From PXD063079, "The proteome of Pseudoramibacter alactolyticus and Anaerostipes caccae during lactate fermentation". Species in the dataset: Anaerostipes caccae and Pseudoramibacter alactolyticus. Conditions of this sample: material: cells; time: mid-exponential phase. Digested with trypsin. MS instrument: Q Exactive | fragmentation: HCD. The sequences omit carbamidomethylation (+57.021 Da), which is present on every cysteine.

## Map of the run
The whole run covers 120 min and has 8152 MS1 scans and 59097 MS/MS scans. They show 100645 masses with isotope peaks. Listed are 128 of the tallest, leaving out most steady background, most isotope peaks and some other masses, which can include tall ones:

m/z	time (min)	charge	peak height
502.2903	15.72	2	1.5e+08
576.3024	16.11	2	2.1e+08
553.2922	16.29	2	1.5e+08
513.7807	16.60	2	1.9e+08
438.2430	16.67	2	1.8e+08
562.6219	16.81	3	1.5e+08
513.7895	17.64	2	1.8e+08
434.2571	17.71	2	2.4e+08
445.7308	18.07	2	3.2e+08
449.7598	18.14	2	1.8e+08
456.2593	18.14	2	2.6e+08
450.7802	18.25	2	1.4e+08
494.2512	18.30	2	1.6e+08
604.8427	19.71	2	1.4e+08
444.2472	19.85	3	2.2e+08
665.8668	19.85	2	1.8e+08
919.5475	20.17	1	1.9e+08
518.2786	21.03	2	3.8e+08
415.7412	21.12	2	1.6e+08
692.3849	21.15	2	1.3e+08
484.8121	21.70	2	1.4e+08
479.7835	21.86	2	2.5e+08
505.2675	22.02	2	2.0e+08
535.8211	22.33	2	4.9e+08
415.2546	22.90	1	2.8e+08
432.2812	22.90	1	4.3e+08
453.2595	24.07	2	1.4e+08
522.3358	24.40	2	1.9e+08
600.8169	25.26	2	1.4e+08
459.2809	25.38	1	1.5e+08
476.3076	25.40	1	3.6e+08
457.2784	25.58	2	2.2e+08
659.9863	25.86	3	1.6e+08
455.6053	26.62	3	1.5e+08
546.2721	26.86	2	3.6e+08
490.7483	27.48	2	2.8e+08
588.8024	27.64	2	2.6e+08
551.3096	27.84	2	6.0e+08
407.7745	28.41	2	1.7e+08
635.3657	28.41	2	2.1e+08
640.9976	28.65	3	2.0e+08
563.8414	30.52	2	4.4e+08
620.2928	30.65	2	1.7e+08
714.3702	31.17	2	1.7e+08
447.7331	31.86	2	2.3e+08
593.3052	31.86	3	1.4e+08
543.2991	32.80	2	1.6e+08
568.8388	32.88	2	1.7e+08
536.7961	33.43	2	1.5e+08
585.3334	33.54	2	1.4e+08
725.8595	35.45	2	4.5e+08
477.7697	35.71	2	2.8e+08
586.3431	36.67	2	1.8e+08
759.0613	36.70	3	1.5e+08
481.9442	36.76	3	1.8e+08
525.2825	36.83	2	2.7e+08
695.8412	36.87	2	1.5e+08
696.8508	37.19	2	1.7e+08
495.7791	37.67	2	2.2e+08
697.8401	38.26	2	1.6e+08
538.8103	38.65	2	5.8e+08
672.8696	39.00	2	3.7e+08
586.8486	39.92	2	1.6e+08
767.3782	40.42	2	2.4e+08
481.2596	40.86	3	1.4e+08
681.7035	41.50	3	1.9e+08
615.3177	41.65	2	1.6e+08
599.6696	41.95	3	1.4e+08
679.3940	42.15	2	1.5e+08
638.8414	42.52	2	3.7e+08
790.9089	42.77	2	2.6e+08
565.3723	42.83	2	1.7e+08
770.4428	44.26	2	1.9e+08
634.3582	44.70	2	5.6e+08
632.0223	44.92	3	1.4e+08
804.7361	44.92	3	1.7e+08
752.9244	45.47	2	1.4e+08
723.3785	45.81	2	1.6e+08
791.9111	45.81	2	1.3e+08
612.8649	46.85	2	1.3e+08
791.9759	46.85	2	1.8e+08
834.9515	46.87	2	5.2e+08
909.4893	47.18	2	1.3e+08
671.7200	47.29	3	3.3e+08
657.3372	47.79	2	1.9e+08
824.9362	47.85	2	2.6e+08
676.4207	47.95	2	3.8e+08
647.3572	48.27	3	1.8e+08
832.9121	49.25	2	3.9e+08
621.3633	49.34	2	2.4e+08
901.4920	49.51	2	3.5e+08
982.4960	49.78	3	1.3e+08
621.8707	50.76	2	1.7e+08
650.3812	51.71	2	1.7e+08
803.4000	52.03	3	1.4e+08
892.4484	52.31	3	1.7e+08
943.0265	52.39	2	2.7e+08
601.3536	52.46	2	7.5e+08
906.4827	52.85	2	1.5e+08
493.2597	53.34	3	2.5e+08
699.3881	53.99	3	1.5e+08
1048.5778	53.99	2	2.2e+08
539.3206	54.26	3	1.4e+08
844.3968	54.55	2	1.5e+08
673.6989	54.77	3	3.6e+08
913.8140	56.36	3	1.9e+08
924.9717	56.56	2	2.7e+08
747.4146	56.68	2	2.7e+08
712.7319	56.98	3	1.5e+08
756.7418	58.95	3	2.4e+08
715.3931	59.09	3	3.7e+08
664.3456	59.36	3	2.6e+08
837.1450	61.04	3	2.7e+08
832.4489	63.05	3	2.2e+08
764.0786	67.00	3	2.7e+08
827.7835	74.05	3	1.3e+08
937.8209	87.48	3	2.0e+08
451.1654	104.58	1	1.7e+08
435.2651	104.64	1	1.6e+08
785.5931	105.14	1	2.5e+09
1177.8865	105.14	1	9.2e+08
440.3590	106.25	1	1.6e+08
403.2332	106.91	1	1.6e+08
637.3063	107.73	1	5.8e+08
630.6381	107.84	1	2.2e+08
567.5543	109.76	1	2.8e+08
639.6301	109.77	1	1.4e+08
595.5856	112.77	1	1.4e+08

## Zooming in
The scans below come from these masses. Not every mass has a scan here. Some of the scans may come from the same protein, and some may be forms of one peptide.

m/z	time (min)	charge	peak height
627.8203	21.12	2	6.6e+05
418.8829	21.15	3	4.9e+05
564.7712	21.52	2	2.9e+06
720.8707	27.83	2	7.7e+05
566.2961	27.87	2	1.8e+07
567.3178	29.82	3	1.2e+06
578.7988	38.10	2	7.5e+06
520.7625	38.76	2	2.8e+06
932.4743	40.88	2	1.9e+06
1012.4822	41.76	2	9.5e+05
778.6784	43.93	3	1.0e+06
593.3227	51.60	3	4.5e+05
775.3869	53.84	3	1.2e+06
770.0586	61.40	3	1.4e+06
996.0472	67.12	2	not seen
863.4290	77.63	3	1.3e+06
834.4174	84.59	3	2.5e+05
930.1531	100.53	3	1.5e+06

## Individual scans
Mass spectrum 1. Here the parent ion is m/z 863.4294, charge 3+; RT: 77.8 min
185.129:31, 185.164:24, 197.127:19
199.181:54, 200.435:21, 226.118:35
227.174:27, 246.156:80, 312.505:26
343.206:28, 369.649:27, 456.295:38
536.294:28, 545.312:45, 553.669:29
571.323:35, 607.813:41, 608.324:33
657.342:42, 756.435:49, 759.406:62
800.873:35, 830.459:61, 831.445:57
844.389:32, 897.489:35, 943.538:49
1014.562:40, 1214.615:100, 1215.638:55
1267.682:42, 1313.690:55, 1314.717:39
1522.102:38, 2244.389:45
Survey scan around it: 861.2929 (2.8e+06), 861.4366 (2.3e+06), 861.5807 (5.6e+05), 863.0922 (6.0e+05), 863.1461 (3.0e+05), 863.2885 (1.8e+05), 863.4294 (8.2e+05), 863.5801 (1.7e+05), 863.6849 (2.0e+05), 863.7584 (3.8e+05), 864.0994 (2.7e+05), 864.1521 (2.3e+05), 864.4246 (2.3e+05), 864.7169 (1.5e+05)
Fragment ions:
| m/z | ion |
|---|---|
| 246.156 | y2 +AR |
| 545.312 | y5 +ALD |
| 759.406 | y7 +DV |
| 830.459 | y8 +A |
| 943.538 | y9 +L |
| 185.129 | b2 +LA |
Suggested sequence: LADGEDVQNELIESMLADVALDAR picked at isotope +1
Certainty: tentative

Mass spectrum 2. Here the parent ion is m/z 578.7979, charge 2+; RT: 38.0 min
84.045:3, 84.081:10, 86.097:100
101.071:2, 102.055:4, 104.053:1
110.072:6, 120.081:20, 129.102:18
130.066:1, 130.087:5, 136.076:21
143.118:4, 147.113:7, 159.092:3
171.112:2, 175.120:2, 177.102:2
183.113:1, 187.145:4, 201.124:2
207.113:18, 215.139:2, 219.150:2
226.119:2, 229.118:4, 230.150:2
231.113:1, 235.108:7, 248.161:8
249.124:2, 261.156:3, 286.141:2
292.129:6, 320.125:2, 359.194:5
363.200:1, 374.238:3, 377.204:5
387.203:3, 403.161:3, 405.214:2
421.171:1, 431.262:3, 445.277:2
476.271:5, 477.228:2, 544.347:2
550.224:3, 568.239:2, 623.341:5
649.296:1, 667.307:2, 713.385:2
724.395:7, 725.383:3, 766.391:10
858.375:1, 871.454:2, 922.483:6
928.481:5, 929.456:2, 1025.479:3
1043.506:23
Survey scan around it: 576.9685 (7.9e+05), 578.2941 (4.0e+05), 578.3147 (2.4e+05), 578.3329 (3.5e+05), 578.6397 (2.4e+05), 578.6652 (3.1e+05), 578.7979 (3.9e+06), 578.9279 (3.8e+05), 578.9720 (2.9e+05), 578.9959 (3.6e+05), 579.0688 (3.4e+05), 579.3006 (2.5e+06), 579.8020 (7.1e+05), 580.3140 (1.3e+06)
Fragment ions:
| m/z | ion |
|---|---|
| 147.113 | y1 +K |
| 261.156 | y2 +N |
| 374.238 | y3 +L |
| 431.262 | y4 +G |
| 766.391 | y7 +GMF |
| 922.483 | y9 +GV |
| 235.108 | b2 +AY |
| 292.129 | b3 +G |
| 129.102 | y1-H2O |
| 130.087 | y1-NH3 |
| 207.113 | a2 |
| 143.118 | internal-GL-CO |
| 171.112 | internal-GL |
| 84.081 | K-NH3 immonium |
| 86.097 | L/I immonium |
| 104.053 | M immonium |
| 120.081 | F immonium |
| 136.076 | Y immonium |
Suggested sequence: AYGVGMFGLNK
Certainty: confident

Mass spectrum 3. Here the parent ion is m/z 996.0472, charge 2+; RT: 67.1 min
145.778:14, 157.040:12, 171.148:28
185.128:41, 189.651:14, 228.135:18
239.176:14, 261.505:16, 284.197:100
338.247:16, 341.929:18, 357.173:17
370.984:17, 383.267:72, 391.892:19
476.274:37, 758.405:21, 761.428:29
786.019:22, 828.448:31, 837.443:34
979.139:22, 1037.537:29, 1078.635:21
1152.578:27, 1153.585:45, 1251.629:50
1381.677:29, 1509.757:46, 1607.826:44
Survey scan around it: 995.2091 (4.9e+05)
Fragment ions: -
Suggested sequence: none found

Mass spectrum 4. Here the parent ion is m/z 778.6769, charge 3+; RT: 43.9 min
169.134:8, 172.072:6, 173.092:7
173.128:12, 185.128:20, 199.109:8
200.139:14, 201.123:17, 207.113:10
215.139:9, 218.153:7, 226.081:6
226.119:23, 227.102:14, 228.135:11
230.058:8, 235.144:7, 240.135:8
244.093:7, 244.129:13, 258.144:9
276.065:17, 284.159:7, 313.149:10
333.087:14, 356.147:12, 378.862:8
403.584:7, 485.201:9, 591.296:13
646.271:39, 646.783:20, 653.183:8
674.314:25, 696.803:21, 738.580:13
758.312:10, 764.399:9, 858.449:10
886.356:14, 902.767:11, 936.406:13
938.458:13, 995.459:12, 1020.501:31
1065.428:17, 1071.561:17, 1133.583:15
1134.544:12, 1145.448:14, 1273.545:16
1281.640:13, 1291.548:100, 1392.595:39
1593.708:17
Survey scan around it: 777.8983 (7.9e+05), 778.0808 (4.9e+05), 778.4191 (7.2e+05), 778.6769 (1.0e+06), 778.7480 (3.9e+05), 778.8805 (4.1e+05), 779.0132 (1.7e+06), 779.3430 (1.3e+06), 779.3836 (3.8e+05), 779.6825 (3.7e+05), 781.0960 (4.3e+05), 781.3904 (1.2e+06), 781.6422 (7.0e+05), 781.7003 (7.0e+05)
Fragment ions:
| m/z | ion |
|---|---|
| 674.314 | y5 |
| 936.406 | y7 +FD |
| 1065.428 | y8 +E |
| 1291.548 | y10 +PE |
| 646.271 | y10^2+ |
| 1392.595 | y11 +T |
| 696.803 | y11^2+ |
| 185.128 | b2 +AL |
| 258.144 | y2-NH3 |
| 1273.545 | y10-H2O |
| 313.149 | internal-PQS |
| 333.087 | internal-CDG |
| 356.147 | internal-PEE |
Suggested sequence: ALCDGPQSLTPEEFDHMMQK
Certainty: fairly confident

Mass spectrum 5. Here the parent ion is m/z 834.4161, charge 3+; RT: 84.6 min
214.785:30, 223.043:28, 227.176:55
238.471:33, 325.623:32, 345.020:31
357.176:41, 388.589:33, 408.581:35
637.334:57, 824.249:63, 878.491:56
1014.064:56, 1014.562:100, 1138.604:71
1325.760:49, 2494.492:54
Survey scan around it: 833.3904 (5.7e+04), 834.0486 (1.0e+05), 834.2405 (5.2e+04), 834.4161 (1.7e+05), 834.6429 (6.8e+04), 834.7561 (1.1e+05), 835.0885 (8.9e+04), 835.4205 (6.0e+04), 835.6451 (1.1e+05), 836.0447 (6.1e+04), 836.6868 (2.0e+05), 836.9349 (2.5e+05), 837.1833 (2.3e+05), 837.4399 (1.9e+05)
Fragment ions:
| m/z | ion |
|---|---|
| 637.334 | y5 |
| 878.491 | y7 +QL |
| 1138.604 | y9 +LM[+15.9949] |
| 227.176 | b2 +LL |
Suggested sequence: LLIYGDM[+15.9949]EPDSILM[+15.9949]QLSDIFR
Certainty: tentative

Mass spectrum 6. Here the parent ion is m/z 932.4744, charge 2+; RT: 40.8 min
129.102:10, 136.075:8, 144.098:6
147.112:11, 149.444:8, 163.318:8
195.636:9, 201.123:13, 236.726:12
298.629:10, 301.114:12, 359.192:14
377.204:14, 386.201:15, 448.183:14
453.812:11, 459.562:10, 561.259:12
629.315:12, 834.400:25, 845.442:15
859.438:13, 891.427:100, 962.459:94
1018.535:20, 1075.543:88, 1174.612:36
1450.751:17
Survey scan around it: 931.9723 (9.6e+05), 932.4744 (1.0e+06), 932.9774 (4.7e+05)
Fragment ions:
| m/z | ion |
|---|---|
| 147.112 | y1 +K |
| 377.204 | y3 +ET |
| 834.400 | y7 |
| 891.427 | y8 +G |
| 962.459 | y9 +A |
| 1075.543 | y10 +I |
| 1174.612 | y11 +V |
| 129.102 | y1-H2O |
| 359.192 | y3-H2O |
| 201.123 | internal-SI |
| 301.114 | internal-GGGE |
Suggested sequence: IGGGEFQVIAGPCSIETK picked at isotope +1
Certainty: fairly confident

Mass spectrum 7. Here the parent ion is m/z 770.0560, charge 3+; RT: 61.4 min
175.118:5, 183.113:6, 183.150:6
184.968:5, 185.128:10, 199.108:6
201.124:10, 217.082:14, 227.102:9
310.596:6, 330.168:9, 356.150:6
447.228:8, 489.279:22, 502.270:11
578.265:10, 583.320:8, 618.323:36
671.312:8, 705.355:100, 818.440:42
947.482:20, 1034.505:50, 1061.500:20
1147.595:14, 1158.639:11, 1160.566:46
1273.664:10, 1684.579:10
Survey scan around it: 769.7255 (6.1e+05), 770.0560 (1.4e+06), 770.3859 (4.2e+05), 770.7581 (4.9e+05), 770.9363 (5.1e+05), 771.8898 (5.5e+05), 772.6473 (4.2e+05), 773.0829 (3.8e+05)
Fragment ions:
| m/z | ion |
|---|---|
| 175.118 | y1 +R |
| 489.279 | y4 +SNL |
| 618.323 | y5 +E |
| 705.355 | y6 +S |
| 818.440 | y7 +I |
| 947.482 | y8 +E |
| 1034.505 | y9 +S |
| 1147.595 | y10 +I |
| 185.128 | b2 +AL |
| 447.228 | b4 +FD |
| 578.265 | b5 +M |
| 1061.500 | b9 |
| 1160.566 | b10 +V |
| 1273.664 | b11 +I |
| 183.113 | internal-IS-H2O |
| 199.108 | internal-PE-CO |
| 201.124 | internal-IS |
| 217.082 | internal-SE |
| 227.102 | internal-PE |
| 330.168 | internal-ISE |
Suggested sequence: ALFDMKPEEVISEISESNLR picked at isotope +1
Certainty: confident

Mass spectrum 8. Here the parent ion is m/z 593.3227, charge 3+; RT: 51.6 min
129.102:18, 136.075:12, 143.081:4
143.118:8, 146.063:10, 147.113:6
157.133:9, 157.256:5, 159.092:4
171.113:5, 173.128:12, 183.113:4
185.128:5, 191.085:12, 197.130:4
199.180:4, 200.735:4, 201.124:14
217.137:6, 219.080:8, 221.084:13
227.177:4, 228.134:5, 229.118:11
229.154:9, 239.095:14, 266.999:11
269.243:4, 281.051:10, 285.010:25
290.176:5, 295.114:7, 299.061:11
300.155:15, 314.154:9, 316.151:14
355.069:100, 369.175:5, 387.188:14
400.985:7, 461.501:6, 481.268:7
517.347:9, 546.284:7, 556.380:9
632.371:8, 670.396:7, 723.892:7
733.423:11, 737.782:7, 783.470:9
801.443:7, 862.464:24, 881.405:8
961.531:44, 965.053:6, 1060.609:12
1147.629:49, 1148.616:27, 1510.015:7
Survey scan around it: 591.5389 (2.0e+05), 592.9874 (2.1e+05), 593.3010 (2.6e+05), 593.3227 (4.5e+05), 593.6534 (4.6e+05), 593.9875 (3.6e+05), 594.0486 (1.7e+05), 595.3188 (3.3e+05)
Fragment ions:
| m/z | ion |
|---|---|
| 147.113 | y1 +K |
| 517.347 | y4 +ITR |
| 632.371 | y5 +D |
| 733.423 | y6 +T |
| 862.464 | y7 +E |
| 961.531 | y8 +V |
| 481.268 | y8^2+ |
| 1060.609 | y9 +V |
| 1147.629 | y10 +S |
| 723.892 | y13^2+ +DAI |
| 219.080 | b2 +MS |
| 129.102 | y1-H2O |
| 314.154 | b3-H2O |
| 191.085 | a2 |
| 300.155 | internal-LDA |
| 316.151 | internal-SLD |
| 387.188 | internal-SLDA |
Suggested sequence: MSLDAISVVETDITRK
Certainty: fairly confident

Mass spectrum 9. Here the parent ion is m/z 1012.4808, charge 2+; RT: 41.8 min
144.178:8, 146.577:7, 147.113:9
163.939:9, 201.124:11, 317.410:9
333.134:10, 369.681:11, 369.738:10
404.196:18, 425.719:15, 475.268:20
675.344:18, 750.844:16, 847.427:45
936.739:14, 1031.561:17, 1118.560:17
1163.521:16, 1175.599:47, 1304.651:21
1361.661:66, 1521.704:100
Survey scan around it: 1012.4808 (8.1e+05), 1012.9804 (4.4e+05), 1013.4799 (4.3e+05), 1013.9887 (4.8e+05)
Fragment ions:
| m/z | ion |
|---|---|
| 675.344 | y6 |
| 847.427 | y8 +TA |
| 1031.561 | y10 +AL |
| 1118.560 | y11 +S |
| 1175.599 | y12 +G |
| 1304.651 | y13 +E |
| 1361.661 | y14 +G |
| 1521.704 | y15 +C |
| 404.196 | b5 |
| 201.124 | internal-SI |
Suggested sequence: GAGAFVCGEGSALTASIEGNR
Certainty: fairly confident

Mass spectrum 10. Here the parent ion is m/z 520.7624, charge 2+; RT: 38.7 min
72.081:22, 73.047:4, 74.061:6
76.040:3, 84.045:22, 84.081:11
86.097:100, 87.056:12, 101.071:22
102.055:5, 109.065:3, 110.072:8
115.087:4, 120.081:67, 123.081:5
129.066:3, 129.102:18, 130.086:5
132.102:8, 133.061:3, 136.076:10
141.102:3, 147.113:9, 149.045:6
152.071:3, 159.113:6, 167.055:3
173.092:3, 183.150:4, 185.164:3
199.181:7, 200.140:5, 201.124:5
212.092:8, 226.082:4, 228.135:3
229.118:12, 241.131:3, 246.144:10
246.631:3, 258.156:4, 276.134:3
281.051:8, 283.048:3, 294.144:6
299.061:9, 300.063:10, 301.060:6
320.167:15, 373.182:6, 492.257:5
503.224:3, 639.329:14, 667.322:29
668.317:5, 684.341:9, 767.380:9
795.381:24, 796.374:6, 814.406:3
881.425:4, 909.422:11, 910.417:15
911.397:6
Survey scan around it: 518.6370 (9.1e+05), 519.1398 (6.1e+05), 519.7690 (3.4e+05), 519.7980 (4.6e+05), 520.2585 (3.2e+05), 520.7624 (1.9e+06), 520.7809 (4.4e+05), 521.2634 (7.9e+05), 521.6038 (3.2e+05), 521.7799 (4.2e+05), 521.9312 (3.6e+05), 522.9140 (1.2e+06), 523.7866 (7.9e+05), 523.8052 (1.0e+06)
Fragment ions:
| m/z | ion |
|---|---|
| 132.102 | y1 +L |
| 246.144 | y2 +N |
| 258.156 | b2 +TR |
| 373.182 | b3 +D |
| 667.322 | b5 +FF |
| 795.381 | b6 +Q |
| 909.422 | b7 +N |
| 228.135 | y2-H2O |
| 229.118 | y2-NH3 |
| 241.131 | b2-NH3 |
| 503.224 | b4-NH3 |
| 74.061 | a1 |
| 639.329 | a5 |
| 767.380 | a6 |
| 881.425 | a7 |
| 276.134 | internal-FQ |
| 84.045 | Q-NH3 immonium |
| 86.097 | L/I immonium |
| 87.056 | N immonium |
| 101.071 | Q immonium |
| 120.081 | F immonium |
Suggested sequence: TRDFFQNL
Certainty: confident

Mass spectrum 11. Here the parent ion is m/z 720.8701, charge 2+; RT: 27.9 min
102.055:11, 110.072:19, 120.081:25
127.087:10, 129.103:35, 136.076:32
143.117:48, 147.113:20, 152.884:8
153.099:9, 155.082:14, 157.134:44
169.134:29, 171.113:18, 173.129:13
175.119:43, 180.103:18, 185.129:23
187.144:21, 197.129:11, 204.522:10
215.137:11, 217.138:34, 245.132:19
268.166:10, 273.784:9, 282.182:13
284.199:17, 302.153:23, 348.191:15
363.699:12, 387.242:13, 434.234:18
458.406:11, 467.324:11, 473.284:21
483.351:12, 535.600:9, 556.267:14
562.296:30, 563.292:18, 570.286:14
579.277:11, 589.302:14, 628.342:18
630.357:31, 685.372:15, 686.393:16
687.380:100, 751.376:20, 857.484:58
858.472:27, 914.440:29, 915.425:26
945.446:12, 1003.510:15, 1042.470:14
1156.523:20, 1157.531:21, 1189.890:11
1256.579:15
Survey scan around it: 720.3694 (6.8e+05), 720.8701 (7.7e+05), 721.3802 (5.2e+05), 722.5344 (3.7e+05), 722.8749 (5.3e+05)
Fragment ions:
| m/z | ion |
|---|---|
| 175.119 | y1 +R |
| 473.284 | y4 +QGL |
| 751.376 | y6 +YD |
| 914.440 | y7 +Y |
| 185.129 | b2 +AI |
| 284.199 | b3 +V |
| 157.134 | a2 |
| 136.076 | Y immonium |
Suggested sequence: AIVNQYYDQGLR picked at isotope +1
Certainty: leaning
Could also be: AIVN[+0.9840]QYYDQGLR (doubtful)
The 1 Da shift has two readings: isotope or deamidation.

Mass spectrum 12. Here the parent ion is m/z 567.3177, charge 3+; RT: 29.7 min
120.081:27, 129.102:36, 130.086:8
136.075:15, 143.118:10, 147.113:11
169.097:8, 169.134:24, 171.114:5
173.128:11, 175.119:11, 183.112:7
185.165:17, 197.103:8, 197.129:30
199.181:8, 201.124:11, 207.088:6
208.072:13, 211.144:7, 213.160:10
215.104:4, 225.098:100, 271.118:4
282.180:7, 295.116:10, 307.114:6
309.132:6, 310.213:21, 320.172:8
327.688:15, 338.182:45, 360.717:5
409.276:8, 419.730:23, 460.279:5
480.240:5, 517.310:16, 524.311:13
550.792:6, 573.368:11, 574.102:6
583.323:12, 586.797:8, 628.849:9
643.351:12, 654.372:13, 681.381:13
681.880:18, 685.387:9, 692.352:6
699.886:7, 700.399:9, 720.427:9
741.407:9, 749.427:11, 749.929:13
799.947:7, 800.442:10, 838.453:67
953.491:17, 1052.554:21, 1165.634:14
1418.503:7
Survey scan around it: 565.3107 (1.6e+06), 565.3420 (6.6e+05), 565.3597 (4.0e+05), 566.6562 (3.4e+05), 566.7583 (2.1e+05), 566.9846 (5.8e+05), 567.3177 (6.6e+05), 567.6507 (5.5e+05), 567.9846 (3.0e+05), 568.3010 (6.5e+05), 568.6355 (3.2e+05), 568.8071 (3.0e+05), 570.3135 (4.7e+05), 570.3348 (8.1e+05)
Fragment ions:
| m/z | ion |
|---|---|
| 175.119 | y1 +R |
| 517.310 | y5 |
| 654.372 | y6 +H |
| 327.688 | y6^2+ |
| 741.407 | y7 +S |
| 838.453 | y8 +P |
| 419.730 | y8^2+ |
| 953.491 | y9 +D |
| 1052.554 | y10 +V |
| 1165.634 | y11 +I |
| 583.323 | y11^2+ |
| 681.381 | y13^2+ +PV |
| 225.098 | b2 +SH |
| 338.182 | b3 +L |
| 207.088 | b2-H2O |
| 320.172 | b3-H2O |
| 197.103 | a2 |
| 143.118 | internal-GI-CO |
| 169.134 | internal-PV-CO |
| 171.114 | internal-GI |
| 185.165 | internal-VI-CO |
| 197.129 | internal-PV |
| 211.144 | internal-LP |
| 213.160 | internal-VI |
| 215.104 | internal-VD |
| 310.213 | internal-LPV |
| 524.311 | internal-PVIVD |
| 681.880 | y13^2+ 13C |
Suggested sequence: SHLPVIVDPSHATGIR picked at isotope +1
Certainty: confident

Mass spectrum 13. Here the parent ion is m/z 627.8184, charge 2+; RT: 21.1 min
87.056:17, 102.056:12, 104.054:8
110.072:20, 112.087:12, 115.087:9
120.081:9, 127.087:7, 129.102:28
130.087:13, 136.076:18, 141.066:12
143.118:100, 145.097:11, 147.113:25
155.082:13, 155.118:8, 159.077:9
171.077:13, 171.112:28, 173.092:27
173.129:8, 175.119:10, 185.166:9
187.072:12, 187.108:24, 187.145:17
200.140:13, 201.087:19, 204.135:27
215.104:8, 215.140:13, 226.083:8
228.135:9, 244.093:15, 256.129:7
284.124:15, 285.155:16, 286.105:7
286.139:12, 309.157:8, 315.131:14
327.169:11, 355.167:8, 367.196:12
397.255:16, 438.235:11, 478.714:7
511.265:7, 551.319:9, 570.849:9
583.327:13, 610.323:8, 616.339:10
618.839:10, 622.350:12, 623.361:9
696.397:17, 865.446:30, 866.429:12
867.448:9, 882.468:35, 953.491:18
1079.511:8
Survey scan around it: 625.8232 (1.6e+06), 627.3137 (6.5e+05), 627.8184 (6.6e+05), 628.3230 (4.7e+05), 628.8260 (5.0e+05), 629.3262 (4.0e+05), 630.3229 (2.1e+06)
Fragment ions:
| m/z | ion |
|---|---|
| 147.113 | y1 +K |
| 397.255 | y3 +HL |
| 583.327 | y5 +AD |
| 696.397 | y6 +L |
| 882.468 | y8 +GE |
| 953.491 | y9 +A |
| 201.087 | b2 +EA |
| 129.102 | y1-H2O |
| 130.087 | y1-NH3 |
| 865.446 | y8-NH3 |
| 284.124 | b3-H2O |
| 355.167 | b4-H2O |
| 102.056 | a1 |
| 173.092 | a2 |
| 110.072 | H immonium |
Suggested sequence: EATAGELADHLK
Certainty: fairly confident

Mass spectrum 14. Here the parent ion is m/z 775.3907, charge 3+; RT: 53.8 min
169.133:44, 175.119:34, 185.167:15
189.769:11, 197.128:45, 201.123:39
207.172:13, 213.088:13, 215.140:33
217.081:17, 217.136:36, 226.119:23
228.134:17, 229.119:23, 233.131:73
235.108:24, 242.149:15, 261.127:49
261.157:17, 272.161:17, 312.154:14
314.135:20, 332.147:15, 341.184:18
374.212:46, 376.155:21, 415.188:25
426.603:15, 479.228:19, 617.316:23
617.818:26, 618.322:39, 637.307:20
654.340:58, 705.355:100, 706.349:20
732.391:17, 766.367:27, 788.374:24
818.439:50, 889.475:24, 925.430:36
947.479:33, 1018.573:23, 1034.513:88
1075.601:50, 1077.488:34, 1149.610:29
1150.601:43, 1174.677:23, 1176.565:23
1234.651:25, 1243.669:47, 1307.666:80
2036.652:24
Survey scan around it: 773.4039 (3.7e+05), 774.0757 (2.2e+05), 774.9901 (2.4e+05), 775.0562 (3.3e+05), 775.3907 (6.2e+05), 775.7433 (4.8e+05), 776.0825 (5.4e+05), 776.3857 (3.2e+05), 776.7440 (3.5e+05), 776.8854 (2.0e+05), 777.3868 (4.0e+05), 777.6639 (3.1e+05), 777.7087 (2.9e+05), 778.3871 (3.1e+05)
Fragment ions:
| m/z | ion |
|---|---|
| 175.119 | y1 +R |
| 618.322 | y5 |
| 705.355 | y6 +S |
| 818.439 | y7 +I |
| 947.479 | y8 +E |
| 1034.513 | y9 +S |
| 1077.488 | b9 |
| 1176.565 | b10 +V |
Suggested sequence: ALFDM[+15.9949]KPEEVISEISESNLR picked at isotope +1
Certainty: leaning
Could also be: ALFDMKP[+15.9949]EEVISEISESNLR picked at isotope +1 (doubtful)
The peaks do not settle the modification site.

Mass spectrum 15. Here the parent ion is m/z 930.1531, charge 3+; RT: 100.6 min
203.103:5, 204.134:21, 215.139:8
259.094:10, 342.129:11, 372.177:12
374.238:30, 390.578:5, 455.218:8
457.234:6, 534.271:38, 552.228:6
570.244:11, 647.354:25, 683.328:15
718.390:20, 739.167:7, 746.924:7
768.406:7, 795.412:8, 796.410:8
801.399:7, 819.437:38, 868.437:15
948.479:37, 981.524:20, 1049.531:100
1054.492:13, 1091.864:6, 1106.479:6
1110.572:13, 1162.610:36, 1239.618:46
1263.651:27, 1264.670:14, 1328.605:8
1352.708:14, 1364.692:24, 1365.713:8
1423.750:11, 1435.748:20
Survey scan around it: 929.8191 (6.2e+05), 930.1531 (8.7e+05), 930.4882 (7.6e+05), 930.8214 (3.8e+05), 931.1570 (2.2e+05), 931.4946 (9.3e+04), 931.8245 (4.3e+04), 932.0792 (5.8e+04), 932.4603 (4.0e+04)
Fragment ions:
| m/z | ion |
|---|---|
| 204.134 | y2 +GK |
| 374.238 | y4 +GL |
| 534.271 | y5 +C |
| 647.354 | y6 +L |
| 718.390 | y7 +A |
| 819.437 | y8 +T |
| 948.479 | y9 +E |
| 1049.531 | y10 +T |
| 1162.610 | y11 +I |
| 1263.651 | y12 +T |
| 1364.692 | y13 +T |
| 1435.748 | y14 +A |
| 1365.713 | y25^2+ |
| 868.437 | b8 |
| 981.524 | b9 +L |
| 1110.572 | b10 +E |
| 1239.618 | b11 +E |
| 1352.708 | b12 +L |
| 1423.750 | b13 +A |
| 203.103 | internal-TT |
| 215.139 | internal-TI |
| 259.094 | internal-EE |
| 342.129 | internal-PED |
| 372.177 | internal-LEE |
| 570.244 | internal-PEDLD |
| 683.328 | internal-PEDLDL |
Suggested sequence: GKPEDLDLLEELATTITETALCGLGK picked at isotope +1
Certainty: confident

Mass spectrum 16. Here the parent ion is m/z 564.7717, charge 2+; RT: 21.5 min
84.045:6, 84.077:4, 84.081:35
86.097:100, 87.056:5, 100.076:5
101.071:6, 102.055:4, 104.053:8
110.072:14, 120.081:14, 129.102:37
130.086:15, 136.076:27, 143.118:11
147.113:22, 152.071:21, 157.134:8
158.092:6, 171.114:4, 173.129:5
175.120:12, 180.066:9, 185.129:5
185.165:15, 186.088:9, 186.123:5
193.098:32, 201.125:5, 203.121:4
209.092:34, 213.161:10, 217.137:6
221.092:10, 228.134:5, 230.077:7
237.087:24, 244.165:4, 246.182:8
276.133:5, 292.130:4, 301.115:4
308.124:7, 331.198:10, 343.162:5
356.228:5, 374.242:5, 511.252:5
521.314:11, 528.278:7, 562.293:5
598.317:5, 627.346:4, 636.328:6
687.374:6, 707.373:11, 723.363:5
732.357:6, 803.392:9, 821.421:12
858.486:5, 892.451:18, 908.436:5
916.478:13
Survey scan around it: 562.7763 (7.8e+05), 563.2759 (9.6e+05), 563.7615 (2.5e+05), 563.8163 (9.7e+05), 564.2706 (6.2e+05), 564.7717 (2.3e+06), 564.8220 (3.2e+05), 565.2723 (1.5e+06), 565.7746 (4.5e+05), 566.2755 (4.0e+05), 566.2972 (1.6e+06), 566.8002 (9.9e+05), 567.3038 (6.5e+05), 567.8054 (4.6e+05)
Fragment ions:
| m/z | ion |
|---|---|
| 147.113 | y1 +K |
| 374.242 | y3 +VQ |
| 723.363 | y6 +YDA |
| 292.130 | b3 +AGY |
| 129.102 | y1-H2O |
| 130.086 | y1-NH3 |
| 356.228 | y3-H2O |
| 101.071 | a2 |
| 84.045 | Q-NH3 immonium |
| 84.081 | K-NH3 immonium |
| 87.056 | N immonium |
| 136.076 | Y immonium |
Suggested sequence: AGYNYDAVQK
Certainty: tentative

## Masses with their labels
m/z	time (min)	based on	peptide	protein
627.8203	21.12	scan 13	EATAGELADHLK	RNA polymerase principal sigma factor HrdB domain protein (B0ME81)
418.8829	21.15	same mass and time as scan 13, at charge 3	EATAGELADHLK	RNA polymerase principal sigma factor HrdB domain protein (B0ME81)
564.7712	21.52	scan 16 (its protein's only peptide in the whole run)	AGYNYDAVQK (uncertain)	Cpl-7 lysozyme C-terminal domain protein (B0MAZ5), if the peptide is right (rests on one peptide)
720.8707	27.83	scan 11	AIVNQYYDQGLR picked at isotope +1 (uncertain)	Uncharacterized protein (B0MHM3)
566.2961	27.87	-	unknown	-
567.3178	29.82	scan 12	SHLPVIVDPSHATGIR picked at isotope +1	aroF
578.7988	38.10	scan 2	AYGVGMFGLNK	Uncharacterized protein (B0MHM3)
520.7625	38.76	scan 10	TRDFFQNL	aroF
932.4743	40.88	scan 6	IGGGEFQVIAGPCSIETK picked at isotope +1	aroF
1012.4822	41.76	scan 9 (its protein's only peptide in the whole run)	GAGAFVCGEGSALTASIEGNR	4Fe-4S binding domain protein (B0MDF9) (rests on one peptide)
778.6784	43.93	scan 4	ALCDGPQSLTPEEFDHMMQK	aroF
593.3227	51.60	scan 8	MSLDAISVVETDITRK	RNA polymerase principal sigma factor HrdB domain protein (B0ME81)
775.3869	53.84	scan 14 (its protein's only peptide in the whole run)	ALFDM[+15.9949]KPEEVISEISESNLR picked at isotope +1 (site uncertain)	4Fe-4S binding domain protein (B0MDF9) (rests on one peptide)
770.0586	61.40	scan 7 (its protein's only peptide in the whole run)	ALFDMKPEEVISEISESNLR picked at isotope +1	4Fe-4S binding domain protein (B0MDF9) (rests on one peptide)
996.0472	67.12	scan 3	unknown	-
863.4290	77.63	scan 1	LADGEDVQNELIESMLADVALDAR picked at isotope +1 (uncertain)	RNA polymerase principal sigma factor HrdB domain protein (B0ME81), if the peptide is right
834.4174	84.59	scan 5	LLIYGDM[+15.9949]EPDSILM[+15.9949]QLSDIFR (uncertain)	Uncharacterized protein (B0MHM3), if the peptide is right
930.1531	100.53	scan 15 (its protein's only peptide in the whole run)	GKPEDLDLLEELATTITETALCGLGK picked at isotope +1	4Fe-4S binding domain protein (B0MDF9) (rests on one peptide)

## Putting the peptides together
- Scans 2 and 11: 2 peptides of Uncharacterized protein (ANACAC_02985, B0MHM3, Anaerostipes caccae). These scans cover residues 179-189 and 259-270 of its 442 residues. Scan 5 may belong here too.
- Scans 4, 6, 10 and 12: 4 peptides of 3-deoxy-7-phosphoheptulonate synthase (aroF, B0MFR6, Anaerostipes caccae). These scans cover residues 90-107, 261-276, 305-324 and 328-335 of its 335 residues.
- Scans 7, 9, 14 and 15: 3 peptides of 4Fe-4S binding domain protein (ANACAC_01602, B0MDF9, Anaerostipes caccae). These scans cover residues 177-196, 309-329 and 511-536 of its 629 residues.
- Scans 8 and 13: 2 peptides of RNA polymerase principal sigma factor HrdB domain protein (ANACAC_01876, B0ME81, Anaerostipes caccae). These scans cover residues 211-222 and 234-249 of its 249 residues. Scan 1 may belong here too.